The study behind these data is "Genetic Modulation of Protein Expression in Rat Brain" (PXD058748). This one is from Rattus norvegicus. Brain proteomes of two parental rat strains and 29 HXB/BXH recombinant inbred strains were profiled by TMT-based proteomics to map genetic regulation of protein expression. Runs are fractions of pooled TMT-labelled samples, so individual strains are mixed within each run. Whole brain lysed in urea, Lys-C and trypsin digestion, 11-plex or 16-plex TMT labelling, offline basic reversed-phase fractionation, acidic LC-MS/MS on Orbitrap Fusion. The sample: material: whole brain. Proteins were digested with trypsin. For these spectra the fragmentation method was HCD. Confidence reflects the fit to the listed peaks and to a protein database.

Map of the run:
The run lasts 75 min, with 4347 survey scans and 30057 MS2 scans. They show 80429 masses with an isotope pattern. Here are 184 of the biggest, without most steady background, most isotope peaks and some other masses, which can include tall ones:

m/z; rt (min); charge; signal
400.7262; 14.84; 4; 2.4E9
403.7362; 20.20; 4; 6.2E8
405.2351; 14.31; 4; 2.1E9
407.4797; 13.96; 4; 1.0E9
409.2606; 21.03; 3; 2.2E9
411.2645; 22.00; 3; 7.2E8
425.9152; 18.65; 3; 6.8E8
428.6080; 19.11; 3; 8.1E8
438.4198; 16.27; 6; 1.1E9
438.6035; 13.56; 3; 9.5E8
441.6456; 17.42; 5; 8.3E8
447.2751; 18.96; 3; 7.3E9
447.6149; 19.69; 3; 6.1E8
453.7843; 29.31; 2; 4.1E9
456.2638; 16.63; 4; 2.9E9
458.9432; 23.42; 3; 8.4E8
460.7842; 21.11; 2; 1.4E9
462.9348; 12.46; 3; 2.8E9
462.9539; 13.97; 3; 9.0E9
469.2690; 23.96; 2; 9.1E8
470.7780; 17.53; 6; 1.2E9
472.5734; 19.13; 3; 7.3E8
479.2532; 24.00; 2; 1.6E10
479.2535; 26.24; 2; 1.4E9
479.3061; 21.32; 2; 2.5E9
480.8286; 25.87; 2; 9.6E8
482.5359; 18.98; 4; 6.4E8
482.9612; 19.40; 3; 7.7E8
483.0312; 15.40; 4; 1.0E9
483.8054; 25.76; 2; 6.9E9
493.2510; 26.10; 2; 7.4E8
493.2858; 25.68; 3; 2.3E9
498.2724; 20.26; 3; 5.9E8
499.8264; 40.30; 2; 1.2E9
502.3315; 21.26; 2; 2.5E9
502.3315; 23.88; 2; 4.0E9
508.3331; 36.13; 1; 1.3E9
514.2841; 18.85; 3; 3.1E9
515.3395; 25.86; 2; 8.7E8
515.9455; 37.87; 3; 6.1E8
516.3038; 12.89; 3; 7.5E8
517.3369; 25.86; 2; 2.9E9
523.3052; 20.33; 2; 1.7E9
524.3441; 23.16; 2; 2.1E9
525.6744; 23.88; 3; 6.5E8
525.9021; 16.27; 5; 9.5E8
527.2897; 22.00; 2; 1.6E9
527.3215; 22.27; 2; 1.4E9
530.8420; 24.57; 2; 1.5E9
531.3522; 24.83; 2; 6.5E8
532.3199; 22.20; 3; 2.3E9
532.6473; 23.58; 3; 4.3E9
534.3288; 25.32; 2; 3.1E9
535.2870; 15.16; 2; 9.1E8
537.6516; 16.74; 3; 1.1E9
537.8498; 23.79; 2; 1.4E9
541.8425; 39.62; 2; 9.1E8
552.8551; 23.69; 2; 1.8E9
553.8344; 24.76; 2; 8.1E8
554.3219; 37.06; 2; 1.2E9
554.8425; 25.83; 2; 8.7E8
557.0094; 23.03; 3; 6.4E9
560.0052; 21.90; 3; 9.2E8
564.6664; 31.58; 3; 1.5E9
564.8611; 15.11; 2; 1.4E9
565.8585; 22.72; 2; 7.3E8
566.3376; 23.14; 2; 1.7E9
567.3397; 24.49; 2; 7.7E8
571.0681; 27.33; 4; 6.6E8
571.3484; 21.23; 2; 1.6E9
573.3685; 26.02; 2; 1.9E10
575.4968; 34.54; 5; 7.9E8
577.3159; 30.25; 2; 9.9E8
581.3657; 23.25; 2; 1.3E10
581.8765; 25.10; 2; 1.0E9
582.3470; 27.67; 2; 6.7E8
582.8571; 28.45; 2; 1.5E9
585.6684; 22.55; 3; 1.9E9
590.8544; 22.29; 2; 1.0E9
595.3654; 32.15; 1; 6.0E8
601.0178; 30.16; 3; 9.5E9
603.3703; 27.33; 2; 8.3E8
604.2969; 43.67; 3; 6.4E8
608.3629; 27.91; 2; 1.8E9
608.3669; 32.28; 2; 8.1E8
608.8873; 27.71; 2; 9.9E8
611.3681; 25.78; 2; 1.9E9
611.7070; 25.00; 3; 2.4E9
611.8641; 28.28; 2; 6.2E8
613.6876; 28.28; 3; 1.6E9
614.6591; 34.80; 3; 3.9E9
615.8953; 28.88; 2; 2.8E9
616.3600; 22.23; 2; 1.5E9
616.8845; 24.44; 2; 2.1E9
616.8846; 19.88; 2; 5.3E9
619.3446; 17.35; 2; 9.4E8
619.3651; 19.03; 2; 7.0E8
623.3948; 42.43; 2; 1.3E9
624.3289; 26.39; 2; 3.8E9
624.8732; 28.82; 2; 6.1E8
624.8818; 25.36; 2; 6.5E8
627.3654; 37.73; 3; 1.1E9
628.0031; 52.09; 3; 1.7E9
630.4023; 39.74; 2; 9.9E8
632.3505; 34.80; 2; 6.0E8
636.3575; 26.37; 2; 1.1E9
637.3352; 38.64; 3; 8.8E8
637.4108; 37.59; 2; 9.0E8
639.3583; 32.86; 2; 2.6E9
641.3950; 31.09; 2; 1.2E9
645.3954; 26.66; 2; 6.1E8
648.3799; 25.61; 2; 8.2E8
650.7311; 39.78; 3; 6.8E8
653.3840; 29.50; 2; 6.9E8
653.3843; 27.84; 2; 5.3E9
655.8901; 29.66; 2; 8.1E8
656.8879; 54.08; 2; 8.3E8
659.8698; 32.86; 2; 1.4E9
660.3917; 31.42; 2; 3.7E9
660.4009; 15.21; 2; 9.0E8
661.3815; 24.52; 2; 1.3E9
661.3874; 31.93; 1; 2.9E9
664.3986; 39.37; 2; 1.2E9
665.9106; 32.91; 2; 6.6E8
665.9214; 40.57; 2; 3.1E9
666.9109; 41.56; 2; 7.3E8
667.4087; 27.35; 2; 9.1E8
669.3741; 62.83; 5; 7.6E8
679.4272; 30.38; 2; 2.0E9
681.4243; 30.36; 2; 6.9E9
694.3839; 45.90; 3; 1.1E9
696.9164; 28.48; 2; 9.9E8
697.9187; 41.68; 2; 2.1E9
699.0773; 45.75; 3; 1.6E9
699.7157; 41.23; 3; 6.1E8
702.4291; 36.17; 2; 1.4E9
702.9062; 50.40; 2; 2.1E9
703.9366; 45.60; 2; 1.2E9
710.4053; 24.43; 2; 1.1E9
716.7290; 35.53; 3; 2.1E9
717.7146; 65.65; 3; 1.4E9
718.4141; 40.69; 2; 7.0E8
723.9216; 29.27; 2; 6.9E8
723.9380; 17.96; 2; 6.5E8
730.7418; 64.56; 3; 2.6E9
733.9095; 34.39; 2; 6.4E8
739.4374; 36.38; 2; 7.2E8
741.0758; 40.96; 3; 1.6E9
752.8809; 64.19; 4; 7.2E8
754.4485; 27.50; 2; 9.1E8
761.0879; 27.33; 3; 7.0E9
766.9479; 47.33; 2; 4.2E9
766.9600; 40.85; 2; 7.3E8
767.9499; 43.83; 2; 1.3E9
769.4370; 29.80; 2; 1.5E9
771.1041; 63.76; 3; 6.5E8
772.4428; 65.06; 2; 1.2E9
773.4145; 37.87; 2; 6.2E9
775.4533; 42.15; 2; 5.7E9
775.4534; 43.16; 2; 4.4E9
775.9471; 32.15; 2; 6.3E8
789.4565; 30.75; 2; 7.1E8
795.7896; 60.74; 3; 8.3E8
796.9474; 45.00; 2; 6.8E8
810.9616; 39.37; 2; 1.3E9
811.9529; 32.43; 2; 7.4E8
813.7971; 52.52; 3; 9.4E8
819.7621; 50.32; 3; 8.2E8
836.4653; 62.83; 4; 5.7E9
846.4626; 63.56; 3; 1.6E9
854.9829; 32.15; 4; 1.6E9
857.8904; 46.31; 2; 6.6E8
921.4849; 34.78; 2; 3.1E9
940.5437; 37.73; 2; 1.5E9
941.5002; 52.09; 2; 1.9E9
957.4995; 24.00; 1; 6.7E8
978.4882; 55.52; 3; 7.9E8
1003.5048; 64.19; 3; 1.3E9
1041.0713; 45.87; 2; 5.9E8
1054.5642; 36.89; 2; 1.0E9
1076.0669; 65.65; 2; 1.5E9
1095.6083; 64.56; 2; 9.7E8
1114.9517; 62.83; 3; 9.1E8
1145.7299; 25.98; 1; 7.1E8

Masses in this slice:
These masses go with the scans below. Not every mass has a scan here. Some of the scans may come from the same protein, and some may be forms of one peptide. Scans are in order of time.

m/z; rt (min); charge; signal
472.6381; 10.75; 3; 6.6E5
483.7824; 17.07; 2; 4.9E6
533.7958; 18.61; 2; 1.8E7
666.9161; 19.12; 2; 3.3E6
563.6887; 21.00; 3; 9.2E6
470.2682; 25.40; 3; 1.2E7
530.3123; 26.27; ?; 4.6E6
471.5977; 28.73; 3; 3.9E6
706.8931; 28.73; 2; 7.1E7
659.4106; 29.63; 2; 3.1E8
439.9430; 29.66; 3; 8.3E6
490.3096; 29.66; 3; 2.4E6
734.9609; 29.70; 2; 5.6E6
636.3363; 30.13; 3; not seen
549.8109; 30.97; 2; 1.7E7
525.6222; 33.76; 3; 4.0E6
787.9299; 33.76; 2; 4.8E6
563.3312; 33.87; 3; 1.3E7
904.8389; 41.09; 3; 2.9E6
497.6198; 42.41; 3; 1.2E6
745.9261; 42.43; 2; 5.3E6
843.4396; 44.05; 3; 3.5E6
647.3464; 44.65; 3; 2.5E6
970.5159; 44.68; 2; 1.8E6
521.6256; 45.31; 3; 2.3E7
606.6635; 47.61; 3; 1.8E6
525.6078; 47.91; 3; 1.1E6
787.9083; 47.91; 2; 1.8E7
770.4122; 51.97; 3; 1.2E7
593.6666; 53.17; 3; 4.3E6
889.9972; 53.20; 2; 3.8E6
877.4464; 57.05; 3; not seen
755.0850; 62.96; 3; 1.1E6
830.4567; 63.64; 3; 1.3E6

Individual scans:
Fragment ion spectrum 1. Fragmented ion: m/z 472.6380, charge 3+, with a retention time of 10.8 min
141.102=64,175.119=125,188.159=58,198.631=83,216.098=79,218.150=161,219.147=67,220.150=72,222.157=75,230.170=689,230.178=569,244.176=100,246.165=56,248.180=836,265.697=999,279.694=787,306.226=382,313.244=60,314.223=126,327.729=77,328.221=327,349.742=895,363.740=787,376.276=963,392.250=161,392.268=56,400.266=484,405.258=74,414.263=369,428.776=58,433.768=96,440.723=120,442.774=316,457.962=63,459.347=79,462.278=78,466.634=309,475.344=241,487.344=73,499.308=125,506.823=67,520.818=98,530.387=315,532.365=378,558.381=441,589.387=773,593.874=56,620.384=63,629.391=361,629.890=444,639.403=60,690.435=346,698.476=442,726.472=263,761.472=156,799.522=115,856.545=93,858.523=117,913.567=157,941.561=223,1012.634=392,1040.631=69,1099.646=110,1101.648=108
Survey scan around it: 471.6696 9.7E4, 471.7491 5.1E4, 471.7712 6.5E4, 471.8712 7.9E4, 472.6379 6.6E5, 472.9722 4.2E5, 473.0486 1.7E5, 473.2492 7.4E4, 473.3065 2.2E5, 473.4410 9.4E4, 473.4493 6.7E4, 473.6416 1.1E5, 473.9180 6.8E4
Suggested sequence: (+229.16)-AAVALAGTGVK(+229.16) 0.98
Fragment ions:
230.170,tag ion
376.276,y1
428.776,y7-H2O^2+
466.634,prec-H2O^3+
475.344,y2
532.365,y3
690.435,y5
698.476,a6
726.472,b6
761.472,y6
856.545,y7-H2O
913.567,a9
941.561,b9
1012.634,a10
1040.631,b10

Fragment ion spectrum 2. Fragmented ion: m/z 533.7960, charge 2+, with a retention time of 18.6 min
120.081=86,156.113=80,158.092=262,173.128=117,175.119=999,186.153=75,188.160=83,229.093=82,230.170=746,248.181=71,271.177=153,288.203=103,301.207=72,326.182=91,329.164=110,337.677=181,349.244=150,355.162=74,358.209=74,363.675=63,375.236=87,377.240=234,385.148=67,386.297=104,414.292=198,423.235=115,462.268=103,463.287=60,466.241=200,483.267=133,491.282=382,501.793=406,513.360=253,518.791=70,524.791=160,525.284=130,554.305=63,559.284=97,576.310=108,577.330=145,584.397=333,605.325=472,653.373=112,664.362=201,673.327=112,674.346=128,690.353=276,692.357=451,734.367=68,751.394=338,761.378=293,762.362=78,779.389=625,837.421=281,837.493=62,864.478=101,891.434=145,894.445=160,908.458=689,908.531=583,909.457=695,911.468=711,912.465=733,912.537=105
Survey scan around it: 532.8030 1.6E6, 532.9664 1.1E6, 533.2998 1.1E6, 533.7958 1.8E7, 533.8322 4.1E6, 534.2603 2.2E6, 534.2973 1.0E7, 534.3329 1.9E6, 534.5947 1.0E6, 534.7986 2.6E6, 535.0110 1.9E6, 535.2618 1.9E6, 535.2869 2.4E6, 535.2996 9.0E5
Suggested sequence: (+229.16)-FNNSSLR 0.99
Fragment ions:
120.081,imm(F)
158.092,y1-NH3
175.119,y1
230.170,tag ion
271.177,y2-NH3
288.203,y2
349.244,a1
358.209,y3-NH3
375.236,y3
377.240,b1
462.268,y4
463.287,a2
491.282,b2
524.791,prec-H2O^2+
525.284,prec-NH3^2+
559.284,y5-NH3
576.310,y5
577.330,a3
605.325,b3
664.362,a4
673.327,y6-NH3
674.346,b4-H2O
690.353,y6
692.357,b4
751.394,a5
761.378,b5-H2O
762.362,b5-NH3
779.389,b5

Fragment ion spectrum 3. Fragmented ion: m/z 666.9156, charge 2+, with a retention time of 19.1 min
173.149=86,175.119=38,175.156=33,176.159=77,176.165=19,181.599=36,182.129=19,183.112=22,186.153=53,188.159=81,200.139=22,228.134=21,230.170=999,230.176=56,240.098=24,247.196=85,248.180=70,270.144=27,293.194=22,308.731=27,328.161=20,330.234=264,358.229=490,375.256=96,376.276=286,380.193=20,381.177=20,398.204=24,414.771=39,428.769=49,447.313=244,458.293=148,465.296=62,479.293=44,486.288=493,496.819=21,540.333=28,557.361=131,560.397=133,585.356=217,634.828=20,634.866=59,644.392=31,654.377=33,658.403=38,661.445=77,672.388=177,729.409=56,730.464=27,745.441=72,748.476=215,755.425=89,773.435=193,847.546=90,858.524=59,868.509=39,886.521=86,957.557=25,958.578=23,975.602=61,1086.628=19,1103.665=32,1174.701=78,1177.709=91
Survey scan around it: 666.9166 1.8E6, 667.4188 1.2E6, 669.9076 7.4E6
Suggested sequence: (+229.16)-QQVSTIAK(+229.16) 0.99
Fragment ions:
200.139,internal QV-CO
228.134,internal QV
230.170,tag ion
330.234,a1
358.229,b1
376.276,y1
447.313,y2
458.293,a2
486.288,b2
557.361,a3
560.397,y3
585.356,b3
644.392,a4
654.377,b4-H2O
658.403,prec-NH3^2+
661.445,y4
672.388,b4
730.464,y5-H2O
745.441,a5
748.476,y5
755.425,b5-H2O
773.435,b5
847.546,y6
858.524,a6
868.509,b6-H2O
886.521,b6
957.557,b7
958.578,y7-NH3
975.602,y7

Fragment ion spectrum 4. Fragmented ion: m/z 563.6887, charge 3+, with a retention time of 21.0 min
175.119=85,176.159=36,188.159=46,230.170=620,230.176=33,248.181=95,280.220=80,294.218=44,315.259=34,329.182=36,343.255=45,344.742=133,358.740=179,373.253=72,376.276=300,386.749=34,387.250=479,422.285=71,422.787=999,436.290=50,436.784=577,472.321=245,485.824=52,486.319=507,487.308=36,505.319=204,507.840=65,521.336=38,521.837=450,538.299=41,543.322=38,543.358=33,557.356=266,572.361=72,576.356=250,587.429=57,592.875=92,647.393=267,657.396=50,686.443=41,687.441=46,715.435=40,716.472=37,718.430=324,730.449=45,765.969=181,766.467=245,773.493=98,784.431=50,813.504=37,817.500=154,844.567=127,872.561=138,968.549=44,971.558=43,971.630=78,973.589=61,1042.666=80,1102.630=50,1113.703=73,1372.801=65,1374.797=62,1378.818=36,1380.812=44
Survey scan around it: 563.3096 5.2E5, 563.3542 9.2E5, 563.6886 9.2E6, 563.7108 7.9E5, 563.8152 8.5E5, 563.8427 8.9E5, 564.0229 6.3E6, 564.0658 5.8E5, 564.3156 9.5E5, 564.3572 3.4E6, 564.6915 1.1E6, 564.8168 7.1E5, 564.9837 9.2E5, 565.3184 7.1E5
Suggested sequence: (+229.16)-K(+229.16)ENAVLAEK(+229.16) 0.98
Fragment ions:
230.170,tag ion
294.218,b1^2+
358.740,b2^2+
376.276,y1
487.308,y2-H2O
505.319,y2
557.356,b6^2+
576.356,y3
587.429,b1
592.875,b7^2+
657.396,b8^2+
716.472,b2
973.589,y7
1102.630,y8
1113.703,b6

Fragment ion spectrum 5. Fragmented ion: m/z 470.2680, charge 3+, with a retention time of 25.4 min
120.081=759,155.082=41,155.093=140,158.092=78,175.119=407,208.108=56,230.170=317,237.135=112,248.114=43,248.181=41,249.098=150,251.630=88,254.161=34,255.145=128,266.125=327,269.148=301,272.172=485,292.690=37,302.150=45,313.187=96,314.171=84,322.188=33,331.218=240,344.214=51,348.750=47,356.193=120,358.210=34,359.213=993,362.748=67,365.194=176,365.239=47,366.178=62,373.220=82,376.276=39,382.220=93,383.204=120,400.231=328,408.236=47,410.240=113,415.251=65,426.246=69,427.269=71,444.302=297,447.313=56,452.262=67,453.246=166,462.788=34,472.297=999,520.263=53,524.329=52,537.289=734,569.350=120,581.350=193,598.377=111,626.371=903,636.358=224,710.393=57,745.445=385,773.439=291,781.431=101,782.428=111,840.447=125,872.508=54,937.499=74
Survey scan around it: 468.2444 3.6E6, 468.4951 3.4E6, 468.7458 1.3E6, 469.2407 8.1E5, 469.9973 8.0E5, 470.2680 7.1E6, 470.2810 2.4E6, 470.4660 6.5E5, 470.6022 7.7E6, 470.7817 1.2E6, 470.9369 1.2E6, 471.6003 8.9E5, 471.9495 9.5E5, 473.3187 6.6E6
Suggested sequence: (+229.16)-EIPGFVHQPR 0.99
Fragment ions:
120.081,imm(F)
155.082,internal PG
158.092,y1-NH3
175.119,y1
230.170,tag ion
237.135,internal VH
254.161,y2-H2O
255.145,y2-NH3
266.125,internal HQ
269.148,y4^2+
272.172,y2
302.150,internal PGF
331.218,a1
359.213,b1
365.194,internal VHQ
382.220,y3-H2O
383.204,y3-NH3
400.231,y3
444.302,a2
472.297,b2
520.263,y4-NH3
537.289,y4
569.350,b3
598.377,a4
626.371,b4
636.358,y5
745.445,a5
773.439,b5
840.447,y7
872.508,b6
937.499,y8

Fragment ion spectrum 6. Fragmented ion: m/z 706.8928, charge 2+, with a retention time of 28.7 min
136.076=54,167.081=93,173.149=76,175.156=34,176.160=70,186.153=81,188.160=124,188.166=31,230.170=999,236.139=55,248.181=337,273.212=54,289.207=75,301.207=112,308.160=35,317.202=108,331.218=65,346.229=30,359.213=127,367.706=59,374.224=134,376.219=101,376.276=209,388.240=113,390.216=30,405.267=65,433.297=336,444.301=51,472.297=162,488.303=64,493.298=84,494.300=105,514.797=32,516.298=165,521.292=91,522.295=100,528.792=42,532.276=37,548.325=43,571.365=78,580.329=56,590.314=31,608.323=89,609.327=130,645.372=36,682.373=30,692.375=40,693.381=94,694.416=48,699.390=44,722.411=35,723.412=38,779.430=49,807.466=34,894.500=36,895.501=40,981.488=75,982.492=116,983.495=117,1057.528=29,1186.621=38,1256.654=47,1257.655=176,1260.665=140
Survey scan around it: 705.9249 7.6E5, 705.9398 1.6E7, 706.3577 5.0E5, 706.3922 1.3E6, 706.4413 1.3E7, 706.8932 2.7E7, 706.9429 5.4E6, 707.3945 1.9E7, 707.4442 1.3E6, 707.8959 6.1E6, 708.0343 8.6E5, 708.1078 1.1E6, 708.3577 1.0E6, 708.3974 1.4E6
Suggested sequence: (+229.16)-SGFSLGSDGK(+229.16) 0.99
Fragment ions:
230.170,tag ion
289.207,a1
317.202,b1
346.229,a2
374.224,b2
376.276,y1
433.297,y2
493.298,a3
521.292,b3
548.325,y3
580.329,a4
590.314,b4-H2O
608.323,b4
692.375,y5

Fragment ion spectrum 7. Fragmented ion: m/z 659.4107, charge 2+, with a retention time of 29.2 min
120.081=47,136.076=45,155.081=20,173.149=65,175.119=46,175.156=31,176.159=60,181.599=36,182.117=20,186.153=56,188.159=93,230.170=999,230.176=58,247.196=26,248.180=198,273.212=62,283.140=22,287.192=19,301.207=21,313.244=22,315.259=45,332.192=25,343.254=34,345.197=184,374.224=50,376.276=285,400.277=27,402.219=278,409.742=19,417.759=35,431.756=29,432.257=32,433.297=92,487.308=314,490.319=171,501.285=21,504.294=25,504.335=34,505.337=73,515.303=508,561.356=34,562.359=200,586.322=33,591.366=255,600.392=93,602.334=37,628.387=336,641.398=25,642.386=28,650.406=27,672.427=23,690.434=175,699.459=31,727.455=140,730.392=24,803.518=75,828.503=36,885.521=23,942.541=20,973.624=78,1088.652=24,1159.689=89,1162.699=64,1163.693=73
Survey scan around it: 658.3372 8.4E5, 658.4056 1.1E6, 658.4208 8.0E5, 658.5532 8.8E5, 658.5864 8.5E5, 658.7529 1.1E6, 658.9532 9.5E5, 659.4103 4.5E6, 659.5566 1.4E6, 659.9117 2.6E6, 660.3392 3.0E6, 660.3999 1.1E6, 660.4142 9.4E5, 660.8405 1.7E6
Suggested sequence: (+229.16)-DGLIVTGGK(+229.16) 0.99
Fragment ions:
230.170,tag ion
345.197,b1
374.224,a2
376.276,y1
402.219,b2
433.297,y2
490.319,y3
515.303,b3
591.366,y4
600.392,a4
628.387,b4
650.406,prec-H2O^2+
672.427,y5-H2O
690.434,y5
699.459,a5
727.455,b5
803.518,y6
828.503,b6
885.521,b7
942.541,b8
973.624,y8

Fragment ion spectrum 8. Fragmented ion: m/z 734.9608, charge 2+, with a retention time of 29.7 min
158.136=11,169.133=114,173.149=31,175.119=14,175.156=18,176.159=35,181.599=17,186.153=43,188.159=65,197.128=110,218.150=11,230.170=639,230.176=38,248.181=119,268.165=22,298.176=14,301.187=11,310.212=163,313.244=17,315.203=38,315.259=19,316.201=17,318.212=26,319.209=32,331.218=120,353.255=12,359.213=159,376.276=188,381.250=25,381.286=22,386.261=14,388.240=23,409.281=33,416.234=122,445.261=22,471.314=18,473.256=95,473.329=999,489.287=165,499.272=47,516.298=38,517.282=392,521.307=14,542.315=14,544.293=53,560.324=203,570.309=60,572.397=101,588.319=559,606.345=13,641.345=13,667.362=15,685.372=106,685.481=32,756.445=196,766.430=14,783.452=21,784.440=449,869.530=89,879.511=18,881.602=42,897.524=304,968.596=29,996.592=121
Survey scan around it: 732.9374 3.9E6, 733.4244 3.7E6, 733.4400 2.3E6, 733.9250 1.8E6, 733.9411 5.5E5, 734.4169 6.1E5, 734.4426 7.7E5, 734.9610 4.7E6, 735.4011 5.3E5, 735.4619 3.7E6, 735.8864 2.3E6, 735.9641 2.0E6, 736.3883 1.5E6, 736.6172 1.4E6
Suggested sequence: (+229.16)-EGTAPVLVPK(+229.16) 0.99
Fragment ions:
169.133,internal PV-CO
197.128,internal PV
230.170,tag ion
268.165,internal APV
310.212,internal PVL
331.218,a1
359.213,b1
376.276,y1
381.250,internal APVL
388.240,a2
409.281,internal PVLV
416.234,b2
473.329,y2
489.287,a3
499.272,b3-H2O
517.282,b3
560.324,a4
570.309,b4-H2O
572.397,y3
588.319,b4
667.362,b5-H2O
685.372,b5
685.481,y4
756.445,a6
766.430,b6-H2O
784.440,b6
869.530,a7
879.511,b7-H2O
881.602,y6
897.524,b7
968.596,a8
996.592,b8

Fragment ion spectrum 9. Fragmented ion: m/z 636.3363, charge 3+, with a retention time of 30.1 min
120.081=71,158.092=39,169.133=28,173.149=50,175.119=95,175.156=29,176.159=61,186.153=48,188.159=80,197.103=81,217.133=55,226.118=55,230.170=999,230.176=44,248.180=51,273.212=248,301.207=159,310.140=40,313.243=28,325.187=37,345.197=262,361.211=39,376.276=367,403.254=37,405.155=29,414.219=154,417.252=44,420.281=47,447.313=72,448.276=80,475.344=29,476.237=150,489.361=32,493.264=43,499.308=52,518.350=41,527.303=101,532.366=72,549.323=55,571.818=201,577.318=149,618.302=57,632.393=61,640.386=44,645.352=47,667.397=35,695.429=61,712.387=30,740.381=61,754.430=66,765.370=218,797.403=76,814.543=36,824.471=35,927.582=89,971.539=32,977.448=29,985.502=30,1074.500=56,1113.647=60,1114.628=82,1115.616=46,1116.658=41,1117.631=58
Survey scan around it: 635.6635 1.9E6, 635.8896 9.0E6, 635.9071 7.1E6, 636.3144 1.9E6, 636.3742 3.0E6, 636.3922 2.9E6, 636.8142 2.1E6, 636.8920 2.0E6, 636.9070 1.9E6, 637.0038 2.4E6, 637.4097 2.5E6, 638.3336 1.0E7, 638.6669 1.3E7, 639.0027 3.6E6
Suggested sequence: (+229.16)-MDK(+229.16)PPDFPVSC(+57.02)R 0.99
Fragment ions:
120.081,imm(F)
158.092,y1-NH3
175.119,y1
230.170,tag ion
361.211,b1
405.155,y3-NH3
417.252,b3^2+
476.237,b2
571.818,b6^2+
618.302,y5
645.352,b7^2+
765.370,y6
977.448,y8
1074.500,y9

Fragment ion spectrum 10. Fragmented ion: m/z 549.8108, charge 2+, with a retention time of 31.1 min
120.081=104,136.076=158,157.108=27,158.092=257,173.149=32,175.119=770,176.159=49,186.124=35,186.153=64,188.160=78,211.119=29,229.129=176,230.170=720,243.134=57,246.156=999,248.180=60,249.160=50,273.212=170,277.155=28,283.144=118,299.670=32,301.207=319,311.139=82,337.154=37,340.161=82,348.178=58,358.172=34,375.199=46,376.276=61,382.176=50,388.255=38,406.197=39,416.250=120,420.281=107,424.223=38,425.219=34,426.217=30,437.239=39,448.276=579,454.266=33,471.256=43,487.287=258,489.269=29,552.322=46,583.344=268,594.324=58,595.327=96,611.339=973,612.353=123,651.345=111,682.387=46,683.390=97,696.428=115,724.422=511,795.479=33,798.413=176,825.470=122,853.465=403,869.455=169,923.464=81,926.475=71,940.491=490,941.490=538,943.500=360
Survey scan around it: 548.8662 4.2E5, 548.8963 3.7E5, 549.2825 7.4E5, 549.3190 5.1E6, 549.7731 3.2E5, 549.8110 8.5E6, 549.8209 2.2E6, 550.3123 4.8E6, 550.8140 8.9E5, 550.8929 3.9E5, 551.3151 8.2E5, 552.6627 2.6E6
Suggested sequence: (+229.16)-AFYLEAR 0.99
Fragment ions:
120.081,imm(F)
136.076,imm(Y)
157.108,y1-H2O
158.092,y1-NH3
175.119,y1
229.129,y2-NH3
230.170,tag ion
243.134,internal LE
246.156,y2
249.160,internal YL-CO
273.212,a1
277.155,internal YL
283.144,internal FY-CO
301.207,b1
311.139,internal FY
358.172,y3-NH3
375.199,y3
406.197,internal YLE
420.281,a2
424.223,internal FYL
448.276,b2
471.256,y4-NH3
583.344,a3
611.339,b3
651.345,y5
696.428,a4
724.422,b4
798.413,y6
825.470,a5
853.465,b5

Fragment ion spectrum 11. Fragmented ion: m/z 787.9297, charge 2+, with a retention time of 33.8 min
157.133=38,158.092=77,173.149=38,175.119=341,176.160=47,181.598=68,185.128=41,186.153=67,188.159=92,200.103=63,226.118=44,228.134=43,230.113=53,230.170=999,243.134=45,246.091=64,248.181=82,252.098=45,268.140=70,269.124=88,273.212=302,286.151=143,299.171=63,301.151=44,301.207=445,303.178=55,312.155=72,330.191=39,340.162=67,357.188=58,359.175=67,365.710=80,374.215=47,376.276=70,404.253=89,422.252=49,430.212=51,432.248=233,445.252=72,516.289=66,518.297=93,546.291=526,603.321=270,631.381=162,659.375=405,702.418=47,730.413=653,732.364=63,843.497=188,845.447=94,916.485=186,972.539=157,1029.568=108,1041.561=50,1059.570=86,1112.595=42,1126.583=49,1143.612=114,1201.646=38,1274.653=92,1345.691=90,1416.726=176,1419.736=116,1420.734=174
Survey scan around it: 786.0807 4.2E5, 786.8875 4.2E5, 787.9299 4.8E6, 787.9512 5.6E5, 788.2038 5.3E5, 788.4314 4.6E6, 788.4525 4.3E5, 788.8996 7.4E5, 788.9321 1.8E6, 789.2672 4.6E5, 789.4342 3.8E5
Suggested sequence: (+229.16)-AMNLALESAAAQR 0.99
Fragment ions:
157.133,internal LA-CO
158.092,y1-NH3
175.119,y1
185.128,internal LA
200.103,internal AQ
228.134,internal NL
230.113,internal SAA
230.170,tag ion
243.134,internal LE
246.091,internal MN
273.212,a1
286.151,y2-NH3
299.171,internal NLA
301.151,internal SAAA
301.207,b1
303.178,y2
357.188,y3-NH3
359.175,internal MNL
374.215,y3
404.253,a2
430.212,internal MNLA
432.248,b2
445.252,y4
516.289,y5
518.297,a3
546.291,b3
603.321,y6
631.381,a4
659.375,b4
702.418,a5
730.413,b5
732.364,y7
843.497,b6
845.447,y8
916.485,y9
972.539,b7
1029.568,y10
1041.561,b8-H2O
1059.570,b8
1112.595,b9-H2O
1126.583,y11-NH3
1143.612,y11
1201.646,b10
1274.653,y12

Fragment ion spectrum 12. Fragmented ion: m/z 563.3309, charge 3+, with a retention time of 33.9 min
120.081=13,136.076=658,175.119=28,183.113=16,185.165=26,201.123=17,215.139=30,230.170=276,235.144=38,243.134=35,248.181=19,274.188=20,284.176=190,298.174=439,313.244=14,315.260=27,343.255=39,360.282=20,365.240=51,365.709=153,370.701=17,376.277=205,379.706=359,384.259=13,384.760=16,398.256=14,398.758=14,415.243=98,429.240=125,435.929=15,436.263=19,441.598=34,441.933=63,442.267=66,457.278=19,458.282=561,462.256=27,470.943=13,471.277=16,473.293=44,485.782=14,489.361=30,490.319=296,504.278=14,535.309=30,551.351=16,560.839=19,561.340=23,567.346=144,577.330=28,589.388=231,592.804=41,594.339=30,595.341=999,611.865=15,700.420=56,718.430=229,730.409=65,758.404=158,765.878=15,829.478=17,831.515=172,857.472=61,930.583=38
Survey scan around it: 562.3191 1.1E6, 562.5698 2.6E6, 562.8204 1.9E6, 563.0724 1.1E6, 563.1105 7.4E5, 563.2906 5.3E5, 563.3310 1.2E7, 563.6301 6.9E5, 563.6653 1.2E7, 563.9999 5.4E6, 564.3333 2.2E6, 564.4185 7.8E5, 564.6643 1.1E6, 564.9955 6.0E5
Suggested sequence: (+229.16)-IDHYVIEVNK(+229.16) 0.99
Fragment ions:
136.076,imm(Y)
215.139,internal IE-CO
230.170,tag ion
243.134,internal IE
298.174,b3^2+
315.260,a1
343.255,b1
370.701,b4-H2O^2+
376.277,y1
379.706,b4^2+
429.240,b5^2+
457.278,y6-NH3^2+
458.282,b2
473.293,y2-NH3
485.782,b6^2+
490.319,y2
567.346,a3
577.330,b3-H2O
589.388,y3
595.341,b3
700.420,y4-H2O
718.430,y4
730.409,a4
758.404,b4
829.478,a5
831.515,y5
857.472,b5
930.583,y6

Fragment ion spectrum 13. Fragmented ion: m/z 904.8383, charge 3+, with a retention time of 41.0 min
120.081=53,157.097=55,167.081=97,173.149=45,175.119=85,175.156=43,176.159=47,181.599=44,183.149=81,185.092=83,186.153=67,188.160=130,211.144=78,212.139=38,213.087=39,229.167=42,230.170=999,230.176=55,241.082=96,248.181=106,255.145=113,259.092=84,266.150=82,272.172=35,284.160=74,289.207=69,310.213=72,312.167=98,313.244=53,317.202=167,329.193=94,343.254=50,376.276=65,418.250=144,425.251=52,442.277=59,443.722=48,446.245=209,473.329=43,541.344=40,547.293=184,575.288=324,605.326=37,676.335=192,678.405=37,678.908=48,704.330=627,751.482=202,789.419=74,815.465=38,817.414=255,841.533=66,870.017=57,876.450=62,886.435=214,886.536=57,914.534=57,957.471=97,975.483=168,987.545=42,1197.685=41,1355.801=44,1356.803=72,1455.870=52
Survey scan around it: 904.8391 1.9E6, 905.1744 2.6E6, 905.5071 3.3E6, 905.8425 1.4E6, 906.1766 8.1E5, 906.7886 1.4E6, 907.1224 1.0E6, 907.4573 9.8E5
Suggested sequence: (+229.16)-SEEELSAPSVVSC(+57.02)K(+229.16)PLVLGPR 0.99
Fragment ions:
157.097,internal PS-CO
167.081,internal PS-H2O
175.119,y1
183.149,internal PL-CO
185.092,internal PS
211.144,internal PL
230.170,tag ion
241.082,internal EE-H2O
255.145,y2-NH3
259.092,internal EE
266.150,internal PSV-H2O
272.172,y2
284.160,internal PSV
289.207,a1
310.213,internal PLV
312.167,y3-NH3
317.202,b1
329.193,y3
418.250,a2
425.251,y4-NH3
442.277,y4
446.245,b2
541.344,y5
547.293,a3
575.288,b3
605.326,internal SC(+57.02)K(+229.16)
676.335,a4
678.405,y10^2+
678.908,y10^2+ M+1
704.330,b4
751.482,y7
789.419,a5
817.414,b5
886.435,b6-H2O
957.471,b7-H2O
975.483,b7
1355.801,y10
1356.803,y10 M+1

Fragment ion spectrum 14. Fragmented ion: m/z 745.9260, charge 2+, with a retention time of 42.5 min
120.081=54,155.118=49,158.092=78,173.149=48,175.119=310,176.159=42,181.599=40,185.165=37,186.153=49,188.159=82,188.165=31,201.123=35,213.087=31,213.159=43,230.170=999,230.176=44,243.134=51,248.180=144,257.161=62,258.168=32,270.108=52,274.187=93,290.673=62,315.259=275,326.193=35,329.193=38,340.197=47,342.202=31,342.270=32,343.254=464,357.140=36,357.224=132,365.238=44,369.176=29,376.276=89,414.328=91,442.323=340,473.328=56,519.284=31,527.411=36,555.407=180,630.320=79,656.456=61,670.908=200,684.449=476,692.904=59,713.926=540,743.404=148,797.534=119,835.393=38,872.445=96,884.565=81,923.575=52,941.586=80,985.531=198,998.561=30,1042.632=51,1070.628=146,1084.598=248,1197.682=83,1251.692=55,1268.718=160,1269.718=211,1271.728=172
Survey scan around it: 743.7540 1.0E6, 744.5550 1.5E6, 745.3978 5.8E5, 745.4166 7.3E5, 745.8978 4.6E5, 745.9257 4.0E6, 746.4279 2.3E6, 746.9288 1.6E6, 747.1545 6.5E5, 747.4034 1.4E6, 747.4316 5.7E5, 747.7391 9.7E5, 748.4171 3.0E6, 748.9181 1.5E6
Suggested sequence: (+229.16)-LVLELSGEM(+15.99)VR 0.99
Fragment ions:
158.092,y1-NH3
175.119,y1
230.170,tag ion
257.161,y2-NH3
274.187,y2
315.259,a1
342.202,internal VLE
343.254,b1
357.224,y3-CH4SO
414.328,a2
442.323,b2
527.411,a3
555.407,b3
630.320,y6-CH4SO
656.456,a4
684.449,b4
713.926,prec-CH4SO^2+
743.404,y7-CH4SO
797.534,b5
872.445,y8-CH4SO
884.565,b6
923.575,b7-H2O
941.586,b7
985.531,y9-CH4SO
1042.632,a8
1070.628,b8
1084.598,y10-CH4SO

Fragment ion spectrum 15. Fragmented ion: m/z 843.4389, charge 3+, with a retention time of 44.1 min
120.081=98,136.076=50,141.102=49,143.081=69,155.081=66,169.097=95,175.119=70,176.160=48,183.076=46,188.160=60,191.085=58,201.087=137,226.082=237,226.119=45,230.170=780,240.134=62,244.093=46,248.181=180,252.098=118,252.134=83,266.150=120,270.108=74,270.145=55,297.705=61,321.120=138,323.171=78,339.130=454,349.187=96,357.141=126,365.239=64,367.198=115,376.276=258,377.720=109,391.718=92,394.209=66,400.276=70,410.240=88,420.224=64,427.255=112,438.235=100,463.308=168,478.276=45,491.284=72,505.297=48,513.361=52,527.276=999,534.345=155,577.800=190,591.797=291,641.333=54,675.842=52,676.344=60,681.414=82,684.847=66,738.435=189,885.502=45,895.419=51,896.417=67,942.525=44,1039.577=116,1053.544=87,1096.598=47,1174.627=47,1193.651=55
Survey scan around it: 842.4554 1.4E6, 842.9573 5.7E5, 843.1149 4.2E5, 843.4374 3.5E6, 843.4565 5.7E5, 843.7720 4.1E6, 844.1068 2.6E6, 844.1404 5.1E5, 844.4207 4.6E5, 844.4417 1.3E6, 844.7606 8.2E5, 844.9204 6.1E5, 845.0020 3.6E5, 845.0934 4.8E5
Suggested sequence: (+42.01)-ASSSVPPATAPAAAGGPGPGFGFASK(+229.16) 0.90
Fragment ions:
120.081,imm(F)
183.076,b2-H2O
201.087,b2
230.170,tag ion
240.134,internal APA
252.134,internal PGP
266.150,internal PPA
270.108,b3-H2O
270.145,internal PAT
357.141,b4-H2O
367.198,internal PPAT
376.276,y1
438.235,internal PPATA
463.308,y2
534.345,y3
681.414,y4
738.435,y5
885.502,y6
942.525,y7
1039.577,y8
1096.598,y9
1193.651,y10

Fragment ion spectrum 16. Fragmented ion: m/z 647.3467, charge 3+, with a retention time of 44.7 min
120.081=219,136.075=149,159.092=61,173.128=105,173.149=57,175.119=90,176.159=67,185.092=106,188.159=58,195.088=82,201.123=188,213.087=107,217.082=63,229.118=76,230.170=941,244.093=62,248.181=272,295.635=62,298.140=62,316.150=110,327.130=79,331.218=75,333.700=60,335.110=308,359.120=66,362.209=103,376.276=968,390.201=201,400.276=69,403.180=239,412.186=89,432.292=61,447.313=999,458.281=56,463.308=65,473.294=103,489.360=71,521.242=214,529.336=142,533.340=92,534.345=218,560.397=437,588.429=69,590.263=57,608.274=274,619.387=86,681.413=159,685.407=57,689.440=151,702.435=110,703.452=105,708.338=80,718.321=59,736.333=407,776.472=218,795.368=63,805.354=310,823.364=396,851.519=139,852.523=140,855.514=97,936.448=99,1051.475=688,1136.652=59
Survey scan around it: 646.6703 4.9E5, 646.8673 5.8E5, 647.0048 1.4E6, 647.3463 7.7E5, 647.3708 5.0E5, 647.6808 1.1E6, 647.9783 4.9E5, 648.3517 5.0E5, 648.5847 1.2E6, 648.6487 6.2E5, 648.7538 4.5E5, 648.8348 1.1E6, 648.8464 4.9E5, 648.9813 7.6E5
Suggested sequence: (+229.16)-C(+57.02)MSQSLDLSELAK(+229.16) 0.99
Fragment ions:
173.128,internal SL-CO
201.123,internal SL
217.082,internal SE
229.118,internal LD
230.170,tag ion
298.140,internal SLD-H2O
316.150,internal SLD
362.209,a1
376.276,y1
390.201,b1
447.313,y2
521.242,b2
560.397,y3
590.263,b3-H2O
608.274,b3
689.440,y4
708.338,a4
718.321,b4-H2O
736.333,b4
776.472,y5
795.368,a5
805.354,b5-H2O
823.364,b5
936.448,b6
1051.475,b7

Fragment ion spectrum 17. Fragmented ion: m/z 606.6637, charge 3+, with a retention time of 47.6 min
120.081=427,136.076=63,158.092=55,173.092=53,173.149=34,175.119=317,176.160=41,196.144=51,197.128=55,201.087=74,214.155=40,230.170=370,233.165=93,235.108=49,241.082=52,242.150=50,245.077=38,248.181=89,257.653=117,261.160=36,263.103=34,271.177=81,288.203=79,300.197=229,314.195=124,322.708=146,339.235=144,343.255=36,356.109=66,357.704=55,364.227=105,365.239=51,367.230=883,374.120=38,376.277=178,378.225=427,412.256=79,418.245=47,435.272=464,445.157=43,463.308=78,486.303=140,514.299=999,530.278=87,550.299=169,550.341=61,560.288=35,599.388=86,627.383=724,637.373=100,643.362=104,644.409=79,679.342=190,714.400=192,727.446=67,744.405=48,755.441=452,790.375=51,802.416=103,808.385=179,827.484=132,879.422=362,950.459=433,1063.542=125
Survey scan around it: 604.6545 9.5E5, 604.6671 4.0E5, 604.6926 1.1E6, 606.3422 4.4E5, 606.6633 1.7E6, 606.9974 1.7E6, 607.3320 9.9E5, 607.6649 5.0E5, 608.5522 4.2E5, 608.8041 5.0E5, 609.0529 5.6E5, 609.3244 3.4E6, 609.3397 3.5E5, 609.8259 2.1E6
Suggested sequence: (+229.16)-HFLQIAAEEDFLR 0.99
Fragment ions:
120.081,imm(F)
158.092,y1-NH3
173.092,internal AE-CO
175.119,y1
201.087,internal AE
214.155,internal LQ-CO
230.170,tag ion
233.165,internal FL-CO
235.108,internal DF-CO
242.150,internal LQ
245.077,internal ED
257.653,b2^2+
261.160,internal FL
263.103,internal DF
271.177,y2-NH3
288.203,y2
314.195,b3^2+
339.235,a1
356.109,internal EED-H2O
367.230,b1
374.120,internal EED
378.225,b4^2+
418.245,y3-NH3
435.272,y3
445.157,internal AEED
486.303,a2
514.299,b2
550.299,y4
599.388,a3
627.383,b3
679.342,y5
727.446,a4
755.441,b4
790.375,y6-H2O
808.385,y6
879.422,y7
950.459,y8
1063.542,y9
Another precursor seems to contribute: (+229.16)-DANIALLELSSSK(+229.16), charge 3, m/z 607.02; its peaks: y1 376.277, y2 463.308, b3 530.278, y3 550.341, y4 637.373, b4 643.362, b5 714.400, b6 827.484

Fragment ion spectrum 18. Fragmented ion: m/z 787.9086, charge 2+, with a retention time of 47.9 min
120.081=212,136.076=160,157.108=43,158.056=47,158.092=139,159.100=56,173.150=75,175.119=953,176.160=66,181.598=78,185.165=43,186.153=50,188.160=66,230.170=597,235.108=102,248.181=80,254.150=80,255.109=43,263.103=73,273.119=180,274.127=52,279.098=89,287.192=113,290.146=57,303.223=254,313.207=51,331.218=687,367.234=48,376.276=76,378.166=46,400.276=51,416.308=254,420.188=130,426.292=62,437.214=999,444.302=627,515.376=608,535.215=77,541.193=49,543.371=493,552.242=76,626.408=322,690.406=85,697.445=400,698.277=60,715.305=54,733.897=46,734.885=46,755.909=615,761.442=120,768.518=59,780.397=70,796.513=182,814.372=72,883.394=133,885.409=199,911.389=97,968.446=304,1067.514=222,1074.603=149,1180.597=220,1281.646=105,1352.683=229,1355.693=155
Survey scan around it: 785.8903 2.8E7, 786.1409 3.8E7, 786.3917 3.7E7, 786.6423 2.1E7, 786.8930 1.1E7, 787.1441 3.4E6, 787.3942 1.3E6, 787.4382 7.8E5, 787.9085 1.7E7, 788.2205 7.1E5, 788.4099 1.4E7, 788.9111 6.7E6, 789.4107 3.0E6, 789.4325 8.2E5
Suggested sequence: (+229.16)-TLVM(+15.99)AVYDFDR 0.99
Fragment ions:
120.081,imm(F)
136.076,imm(Y)
157.108,y1-H2O
158.092,y1-NH3
175.119,y1
230.170,tag ion
235.108,internal DF-CO
263.103,internal DF
273.119,y2-NH3
279.098,internal YD
290.146,y2
303.223,a1
331.218,b1
378.166,internal VYD
416.308,a2
420.188,y3-NH3
426.292,b2-H2O
437.214,y3
444.302,b2
515.376,a3
535.215,y4-NH3
541.193,internal YDFD
543.371,b3
552.242,y4
626.408,b4-CH4SO
690.406,b4
697.445,b5-CH4SO
698.277,y5-NH3
715.305,y5
755.909,prec-CH4SO^2+
761.442,b5
796.513,b6-CH4SO
814.372,y6
885.409,y7
968.446,y8-CH4SO
1067.514,y9-CH4SO
1074.603,b8-CH4SO
1180.597,y10-CH4SO

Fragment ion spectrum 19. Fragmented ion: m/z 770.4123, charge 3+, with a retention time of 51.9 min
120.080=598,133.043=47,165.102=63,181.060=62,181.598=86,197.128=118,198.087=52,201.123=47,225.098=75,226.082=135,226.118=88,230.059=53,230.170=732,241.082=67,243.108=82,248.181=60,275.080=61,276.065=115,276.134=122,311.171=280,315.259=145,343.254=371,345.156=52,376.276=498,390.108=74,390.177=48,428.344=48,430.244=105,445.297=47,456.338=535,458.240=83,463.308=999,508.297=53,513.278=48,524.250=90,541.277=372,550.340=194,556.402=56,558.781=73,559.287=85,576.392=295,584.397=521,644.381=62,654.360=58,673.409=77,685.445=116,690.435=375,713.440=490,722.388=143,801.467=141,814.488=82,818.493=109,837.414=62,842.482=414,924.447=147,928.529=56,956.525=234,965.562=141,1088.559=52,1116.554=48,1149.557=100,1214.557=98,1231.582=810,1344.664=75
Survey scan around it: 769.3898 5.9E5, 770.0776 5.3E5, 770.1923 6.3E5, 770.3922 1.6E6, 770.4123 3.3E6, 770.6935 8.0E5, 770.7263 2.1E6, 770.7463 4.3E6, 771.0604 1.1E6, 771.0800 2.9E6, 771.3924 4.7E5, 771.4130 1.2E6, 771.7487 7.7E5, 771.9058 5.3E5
Suggested sequence: (+229.16)-LLQEENC(+57.02)DIFQNLSK(+229.16) 0.99
Fragment ions:
120.080,imm(F)
133.043,imm(C(cam))
201.123,internal LS
230.170,tag ion
243.108,internal QN
275.080,internal NC(+57.02)
276.065,internal C(+57.02)D
276.134,internal FQ
315.259,a1
343.254,b1
376.276,y1
390.108,internal NC(+57.02)D
390.177,internal FQN
428.344,a2
445.297,y2-H2O
456.338,b2
463.308,y2
556.402,a3
576.392,y3
584.397,b3
673.409,y4-NH3
685.445,a4
690.435,y4
713.440,b4
801.467,y5-NH3
814.488,a5
818.493,y5
842.482,b5
928.529,a6
956.525,b6
965.562,y6
1088.559,a7
1116.554,b7
1214.557,b8-NH3
1231.582,b8
1344.664,b9

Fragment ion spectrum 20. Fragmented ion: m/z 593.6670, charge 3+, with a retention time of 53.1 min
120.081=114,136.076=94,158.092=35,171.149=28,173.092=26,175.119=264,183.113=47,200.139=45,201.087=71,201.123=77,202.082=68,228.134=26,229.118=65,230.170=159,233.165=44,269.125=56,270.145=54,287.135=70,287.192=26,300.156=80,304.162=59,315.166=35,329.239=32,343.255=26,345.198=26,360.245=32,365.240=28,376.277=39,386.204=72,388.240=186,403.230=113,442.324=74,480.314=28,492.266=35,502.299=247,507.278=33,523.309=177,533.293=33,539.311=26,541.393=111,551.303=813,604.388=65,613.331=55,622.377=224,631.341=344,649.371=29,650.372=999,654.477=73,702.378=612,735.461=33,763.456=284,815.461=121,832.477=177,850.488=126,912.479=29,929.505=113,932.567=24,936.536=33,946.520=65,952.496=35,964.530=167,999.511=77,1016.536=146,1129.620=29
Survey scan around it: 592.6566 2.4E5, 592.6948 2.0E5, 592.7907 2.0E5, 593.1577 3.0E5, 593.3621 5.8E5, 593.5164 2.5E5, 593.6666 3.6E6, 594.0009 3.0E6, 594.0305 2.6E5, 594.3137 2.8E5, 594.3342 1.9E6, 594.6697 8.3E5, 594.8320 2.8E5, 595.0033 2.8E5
Suggested sequence: (+229.16)-GTYVLSNLAEVVER 0.99
Fragment ions:
136.076,imm(Y)
158.092,y1-NH3
173.092,internal AE-CO
175.119,y1
183.113,internal LS-H2O
200.139,internal NL-CO
201.087,internal AE
201.123,internal LS
202.082,internal SN
228.134,internal NL
229.118,internal EV
230.170,tag ion
287.135,y2-NH3
287.192,b1
300.156,internal AEV
304.162,y2
315.166,internal LSN
360.245,a2
386.204,y3-NH3
388.240,b2
403.230,y3
502.299,y4
523.309,a3
533.293,b3-H2O
551.303,b3
613.331,y5-H2O
622.377,a4
631.341,y5
650.372,b4
702.378,y6
735.461,a5
763.456,b5
815.461,y7
832.477,b6-H2O
850.488,b6
912.479,y8-NH3
929.505,y8
936.536,a7
946.520,b7-H2O
964.530,b7
999.511,y9-NH3
1016.536,y9
1129.620,y10

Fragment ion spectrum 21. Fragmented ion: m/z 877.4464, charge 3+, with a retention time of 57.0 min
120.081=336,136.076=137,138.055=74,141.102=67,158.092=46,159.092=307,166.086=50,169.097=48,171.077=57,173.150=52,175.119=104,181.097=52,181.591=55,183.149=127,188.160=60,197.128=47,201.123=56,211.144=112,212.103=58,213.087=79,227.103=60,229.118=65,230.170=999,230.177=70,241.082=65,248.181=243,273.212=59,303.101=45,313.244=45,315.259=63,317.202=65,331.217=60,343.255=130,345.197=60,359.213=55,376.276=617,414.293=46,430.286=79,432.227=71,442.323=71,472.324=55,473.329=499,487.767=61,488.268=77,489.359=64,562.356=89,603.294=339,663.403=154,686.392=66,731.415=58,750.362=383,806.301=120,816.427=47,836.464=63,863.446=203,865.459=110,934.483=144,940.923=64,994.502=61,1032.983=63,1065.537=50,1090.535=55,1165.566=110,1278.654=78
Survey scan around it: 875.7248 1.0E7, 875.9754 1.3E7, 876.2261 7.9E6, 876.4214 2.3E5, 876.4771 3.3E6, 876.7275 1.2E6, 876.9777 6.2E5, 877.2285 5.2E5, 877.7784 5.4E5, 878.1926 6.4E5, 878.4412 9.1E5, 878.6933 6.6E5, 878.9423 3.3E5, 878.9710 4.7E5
Suggested sequence: (+229.16)-SNGDFLASSGLWTAESDTWK(+229.16) 0.99
Fragment ions:
120.081,imm(F)
159.092,imm(W)
230.170,tag ion
317.202,b1
376.276,y1
488.268,b3
562.356,y2
603.294,b4
663.403,y3
750.362,b5
863.446,b6
865.459,y5
934.483,b7
994.502,y6
1065.537,y7
1090.535,b9-H2O
1165.566,b10
1278.654,b11

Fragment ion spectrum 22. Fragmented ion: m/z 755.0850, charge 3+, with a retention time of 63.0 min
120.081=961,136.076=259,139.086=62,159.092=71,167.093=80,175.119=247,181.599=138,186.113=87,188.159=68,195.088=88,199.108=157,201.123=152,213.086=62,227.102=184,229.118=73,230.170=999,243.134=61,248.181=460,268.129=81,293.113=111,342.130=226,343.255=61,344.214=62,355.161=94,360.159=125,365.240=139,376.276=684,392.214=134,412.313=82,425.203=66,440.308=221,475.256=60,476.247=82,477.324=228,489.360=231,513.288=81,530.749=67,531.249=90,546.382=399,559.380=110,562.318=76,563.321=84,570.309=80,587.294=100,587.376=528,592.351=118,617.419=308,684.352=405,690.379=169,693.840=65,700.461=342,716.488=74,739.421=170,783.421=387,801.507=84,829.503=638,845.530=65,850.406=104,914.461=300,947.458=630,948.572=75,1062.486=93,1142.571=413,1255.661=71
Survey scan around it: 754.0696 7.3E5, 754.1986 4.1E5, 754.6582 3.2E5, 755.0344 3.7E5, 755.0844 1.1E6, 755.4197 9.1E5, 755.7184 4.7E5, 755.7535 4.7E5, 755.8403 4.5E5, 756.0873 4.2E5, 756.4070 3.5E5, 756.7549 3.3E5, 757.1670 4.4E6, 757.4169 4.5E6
Suggested sequence: (+229.16)-GPEGNVMIDLYEVAGIK(+229.16) 0.99
Fragment ions:
136.076,imm(Y)
230.170,tag ion
360.159,internal MID
376.276,y1
489.360,y2
513.288,b3
546.382,y3
570.309,b4
617.419,y4
684.352,b5
716.488,y5
783.421,b6
845.530,y6
914.461,b7
1142.571,b9
1255.661,b10

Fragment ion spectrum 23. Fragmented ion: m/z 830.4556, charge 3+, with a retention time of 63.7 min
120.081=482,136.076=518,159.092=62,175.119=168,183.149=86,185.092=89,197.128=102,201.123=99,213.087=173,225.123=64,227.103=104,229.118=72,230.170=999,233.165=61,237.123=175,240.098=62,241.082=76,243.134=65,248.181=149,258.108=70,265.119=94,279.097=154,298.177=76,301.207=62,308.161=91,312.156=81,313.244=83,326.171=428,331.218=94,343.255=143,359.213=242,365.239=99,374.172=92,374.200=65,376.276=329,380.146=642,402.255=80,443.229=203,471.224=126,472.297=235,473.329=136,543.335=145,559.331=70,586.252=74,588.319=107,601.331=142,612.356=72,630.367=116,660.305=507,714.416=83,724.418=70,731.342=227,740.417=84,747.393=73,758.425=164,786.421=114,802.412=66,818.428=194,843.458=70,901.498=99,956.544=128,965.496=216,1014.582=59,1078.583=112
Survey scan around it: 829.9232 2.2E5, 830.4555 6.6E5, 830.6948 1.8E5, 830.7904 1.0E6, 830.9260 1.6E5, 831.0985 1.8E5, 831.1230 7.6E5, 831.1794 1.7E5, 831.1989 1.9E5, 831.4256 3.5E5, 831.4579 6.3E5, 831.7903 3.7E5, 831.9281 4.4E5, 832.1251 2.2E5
Suggested sequence: (+229.16)-IM(+15.99)QEAFLVQEVIELPVTER 0.99
Fragment ions:
120.081,imm(F)
175.119,y1
230.170,tag ion
343.255,b1
601.331,y5
714.416,y6
747.393,b4
818.428,b5
843.458,y7
901.498,b6-CH4SO
956.544,y8
965.496,b6
1014.582,b7-CH4SO
1078.583,b7

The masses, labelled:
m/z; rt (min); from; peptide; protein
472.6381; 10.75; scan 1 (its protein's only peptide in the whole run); (+229.16)-AAVALAGTGVK(+229.16); RCG53610 (A6J9N9) (rests on one peptide)
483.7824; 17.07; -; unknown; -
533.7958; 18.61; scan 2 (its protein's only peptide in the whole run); (+229.16)-FNNSSLR; Hook3 (rests on one peptide)
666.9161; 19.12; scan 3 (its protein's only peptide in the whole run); (+229.16)-QQVSTIAK(+229.16); Abca5 (rests on one peptide)
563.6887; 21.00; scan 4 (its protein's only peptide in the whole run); (+229.16)-K(+229.16)ENAVLAEK(+229.16); Qsox1 (rests on one peptide)
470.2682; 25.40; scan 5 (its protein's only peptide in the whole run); (+229.16)-EIPGFVHQPR; C13h1orf21 (rests on one peptide)
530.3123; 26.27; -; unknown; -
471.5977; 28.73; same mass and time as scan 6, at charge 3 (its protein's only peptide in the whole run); (+229.16)-SGFSLGSDGK(+229.16); Lrp1 (rests on one peptide)
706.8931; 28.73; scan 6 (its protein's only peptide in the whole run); (+229.16)-SGFSLGSDGK(+229.16); Lrp1 (rests on one peptide)
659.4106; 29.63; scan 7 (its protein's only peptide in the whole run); (+229.16)-DGLIVTGGK(+229.16); Eml5 (rests on one peptide)
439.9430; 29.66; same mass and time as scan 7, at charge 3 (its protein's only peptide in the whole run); (+229.16)-DGLIVTGGK(+229.16); Eml5 (rests on one peptide)
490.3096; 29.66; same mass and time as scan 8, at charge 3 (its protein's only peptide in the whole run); (+229.16)-EGTAPVLVPK(+229.16); Cacna1b (rests on one peptide)
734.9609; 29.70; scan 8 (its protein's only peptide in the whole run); (+229.16)-EGTAPVLVPK(+229.16); Cacna1b (rests on one peptide)
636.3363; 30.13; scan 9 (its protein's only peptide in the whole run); (+229.16)-MDK(+229.16)PPDFPVSC(+57.02)R; Katnal1 (rests on one peptide)
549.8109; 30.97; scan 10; (+229.16)-AFYLEAR; Them6
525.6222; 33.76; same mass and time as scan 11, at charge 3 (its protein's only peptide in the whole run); (+229.16)-AMNLALESAAAQR; Dlgap2 (rests on one peptide)
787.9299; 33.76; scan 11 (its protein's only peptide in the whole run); (+229.16)-AMNLALESAAAQR; Dlgap2 (rests on one peptide)
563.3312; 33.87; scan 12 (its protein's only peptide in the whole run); (+229.16)-IDHYVIEVNK(+229.16); Rbsn (rests on one peptide)
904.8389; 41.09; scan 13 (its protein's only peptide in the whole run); (+229.16)-SEEELSAPSVVSC(+57.02)K(+229.16)PLVLGPR; Lgi4 (rests on one peptide)
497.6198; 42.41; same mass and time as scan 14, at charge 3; (+229.16)-LVLELSGEM(+15.99)VR; Ndufs2
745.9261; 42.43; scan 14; (+229.16)-LVLELSGEM(+15.99)VR; Ndufs2
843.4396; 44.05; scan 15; (+42.01)-ASSSVPPATAPAAAGGPGPGFGFASK(+229.16); Pip4k2c
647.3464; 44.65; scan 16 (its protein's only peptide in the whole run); (+229.16)-C(+57.02)MSQSLDLSELAK(+229.16); Git1 (rests on one peptide)
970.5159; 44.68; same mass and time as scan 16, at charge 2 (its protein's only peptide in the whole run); (+229.16)-C(+57.02)MSQSLDLSELAK(+229.16); Git1 (rests on one peptide)
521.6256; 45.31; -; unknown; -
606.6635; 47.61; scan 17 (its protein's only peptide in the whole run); (+229.16)-HFLQIAAEEDFLR; Klhl26 (rests on one peptide)
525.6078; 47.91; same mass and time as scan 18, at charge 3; (+229.16)-TLVM(+15.99)AVYDFDR; Syt1
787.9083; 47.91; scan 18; (+229.16)-TLVM(+15.99)AVYDFDR; Syt1
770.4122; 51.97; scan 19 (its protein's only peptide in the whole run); (+229.16)-LLQEENC(+57.02)DIFQNLSK(+229.16); Pde4a (rests on one peptide)
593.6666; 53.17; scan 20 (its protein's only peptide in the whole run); (+229.16)-GTYVLSNLAEVVER; Fbxo22 (rests on one peptide)
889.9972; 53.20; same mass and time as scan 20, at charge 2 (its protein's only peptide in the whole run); (+229.16)-GTYVLSNLAEVVER; Fbxo22 (rests on one peptide)
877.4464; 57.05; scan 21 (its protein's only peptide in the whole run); (+229.16)-SNGDFLASSGLWTAESDTWK(+229.16); Evi2a (rests on one peptide)
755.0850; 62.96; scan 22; (+229.16)-GPEGNVMIDLYEVAGIK(+229.16); Sorcs1
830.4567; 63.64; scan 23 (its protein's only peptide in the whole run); (+229.16)-IM(+15.99)QEAFLVQEVIELPVTER; Tbc1d10a (rests on one peptide)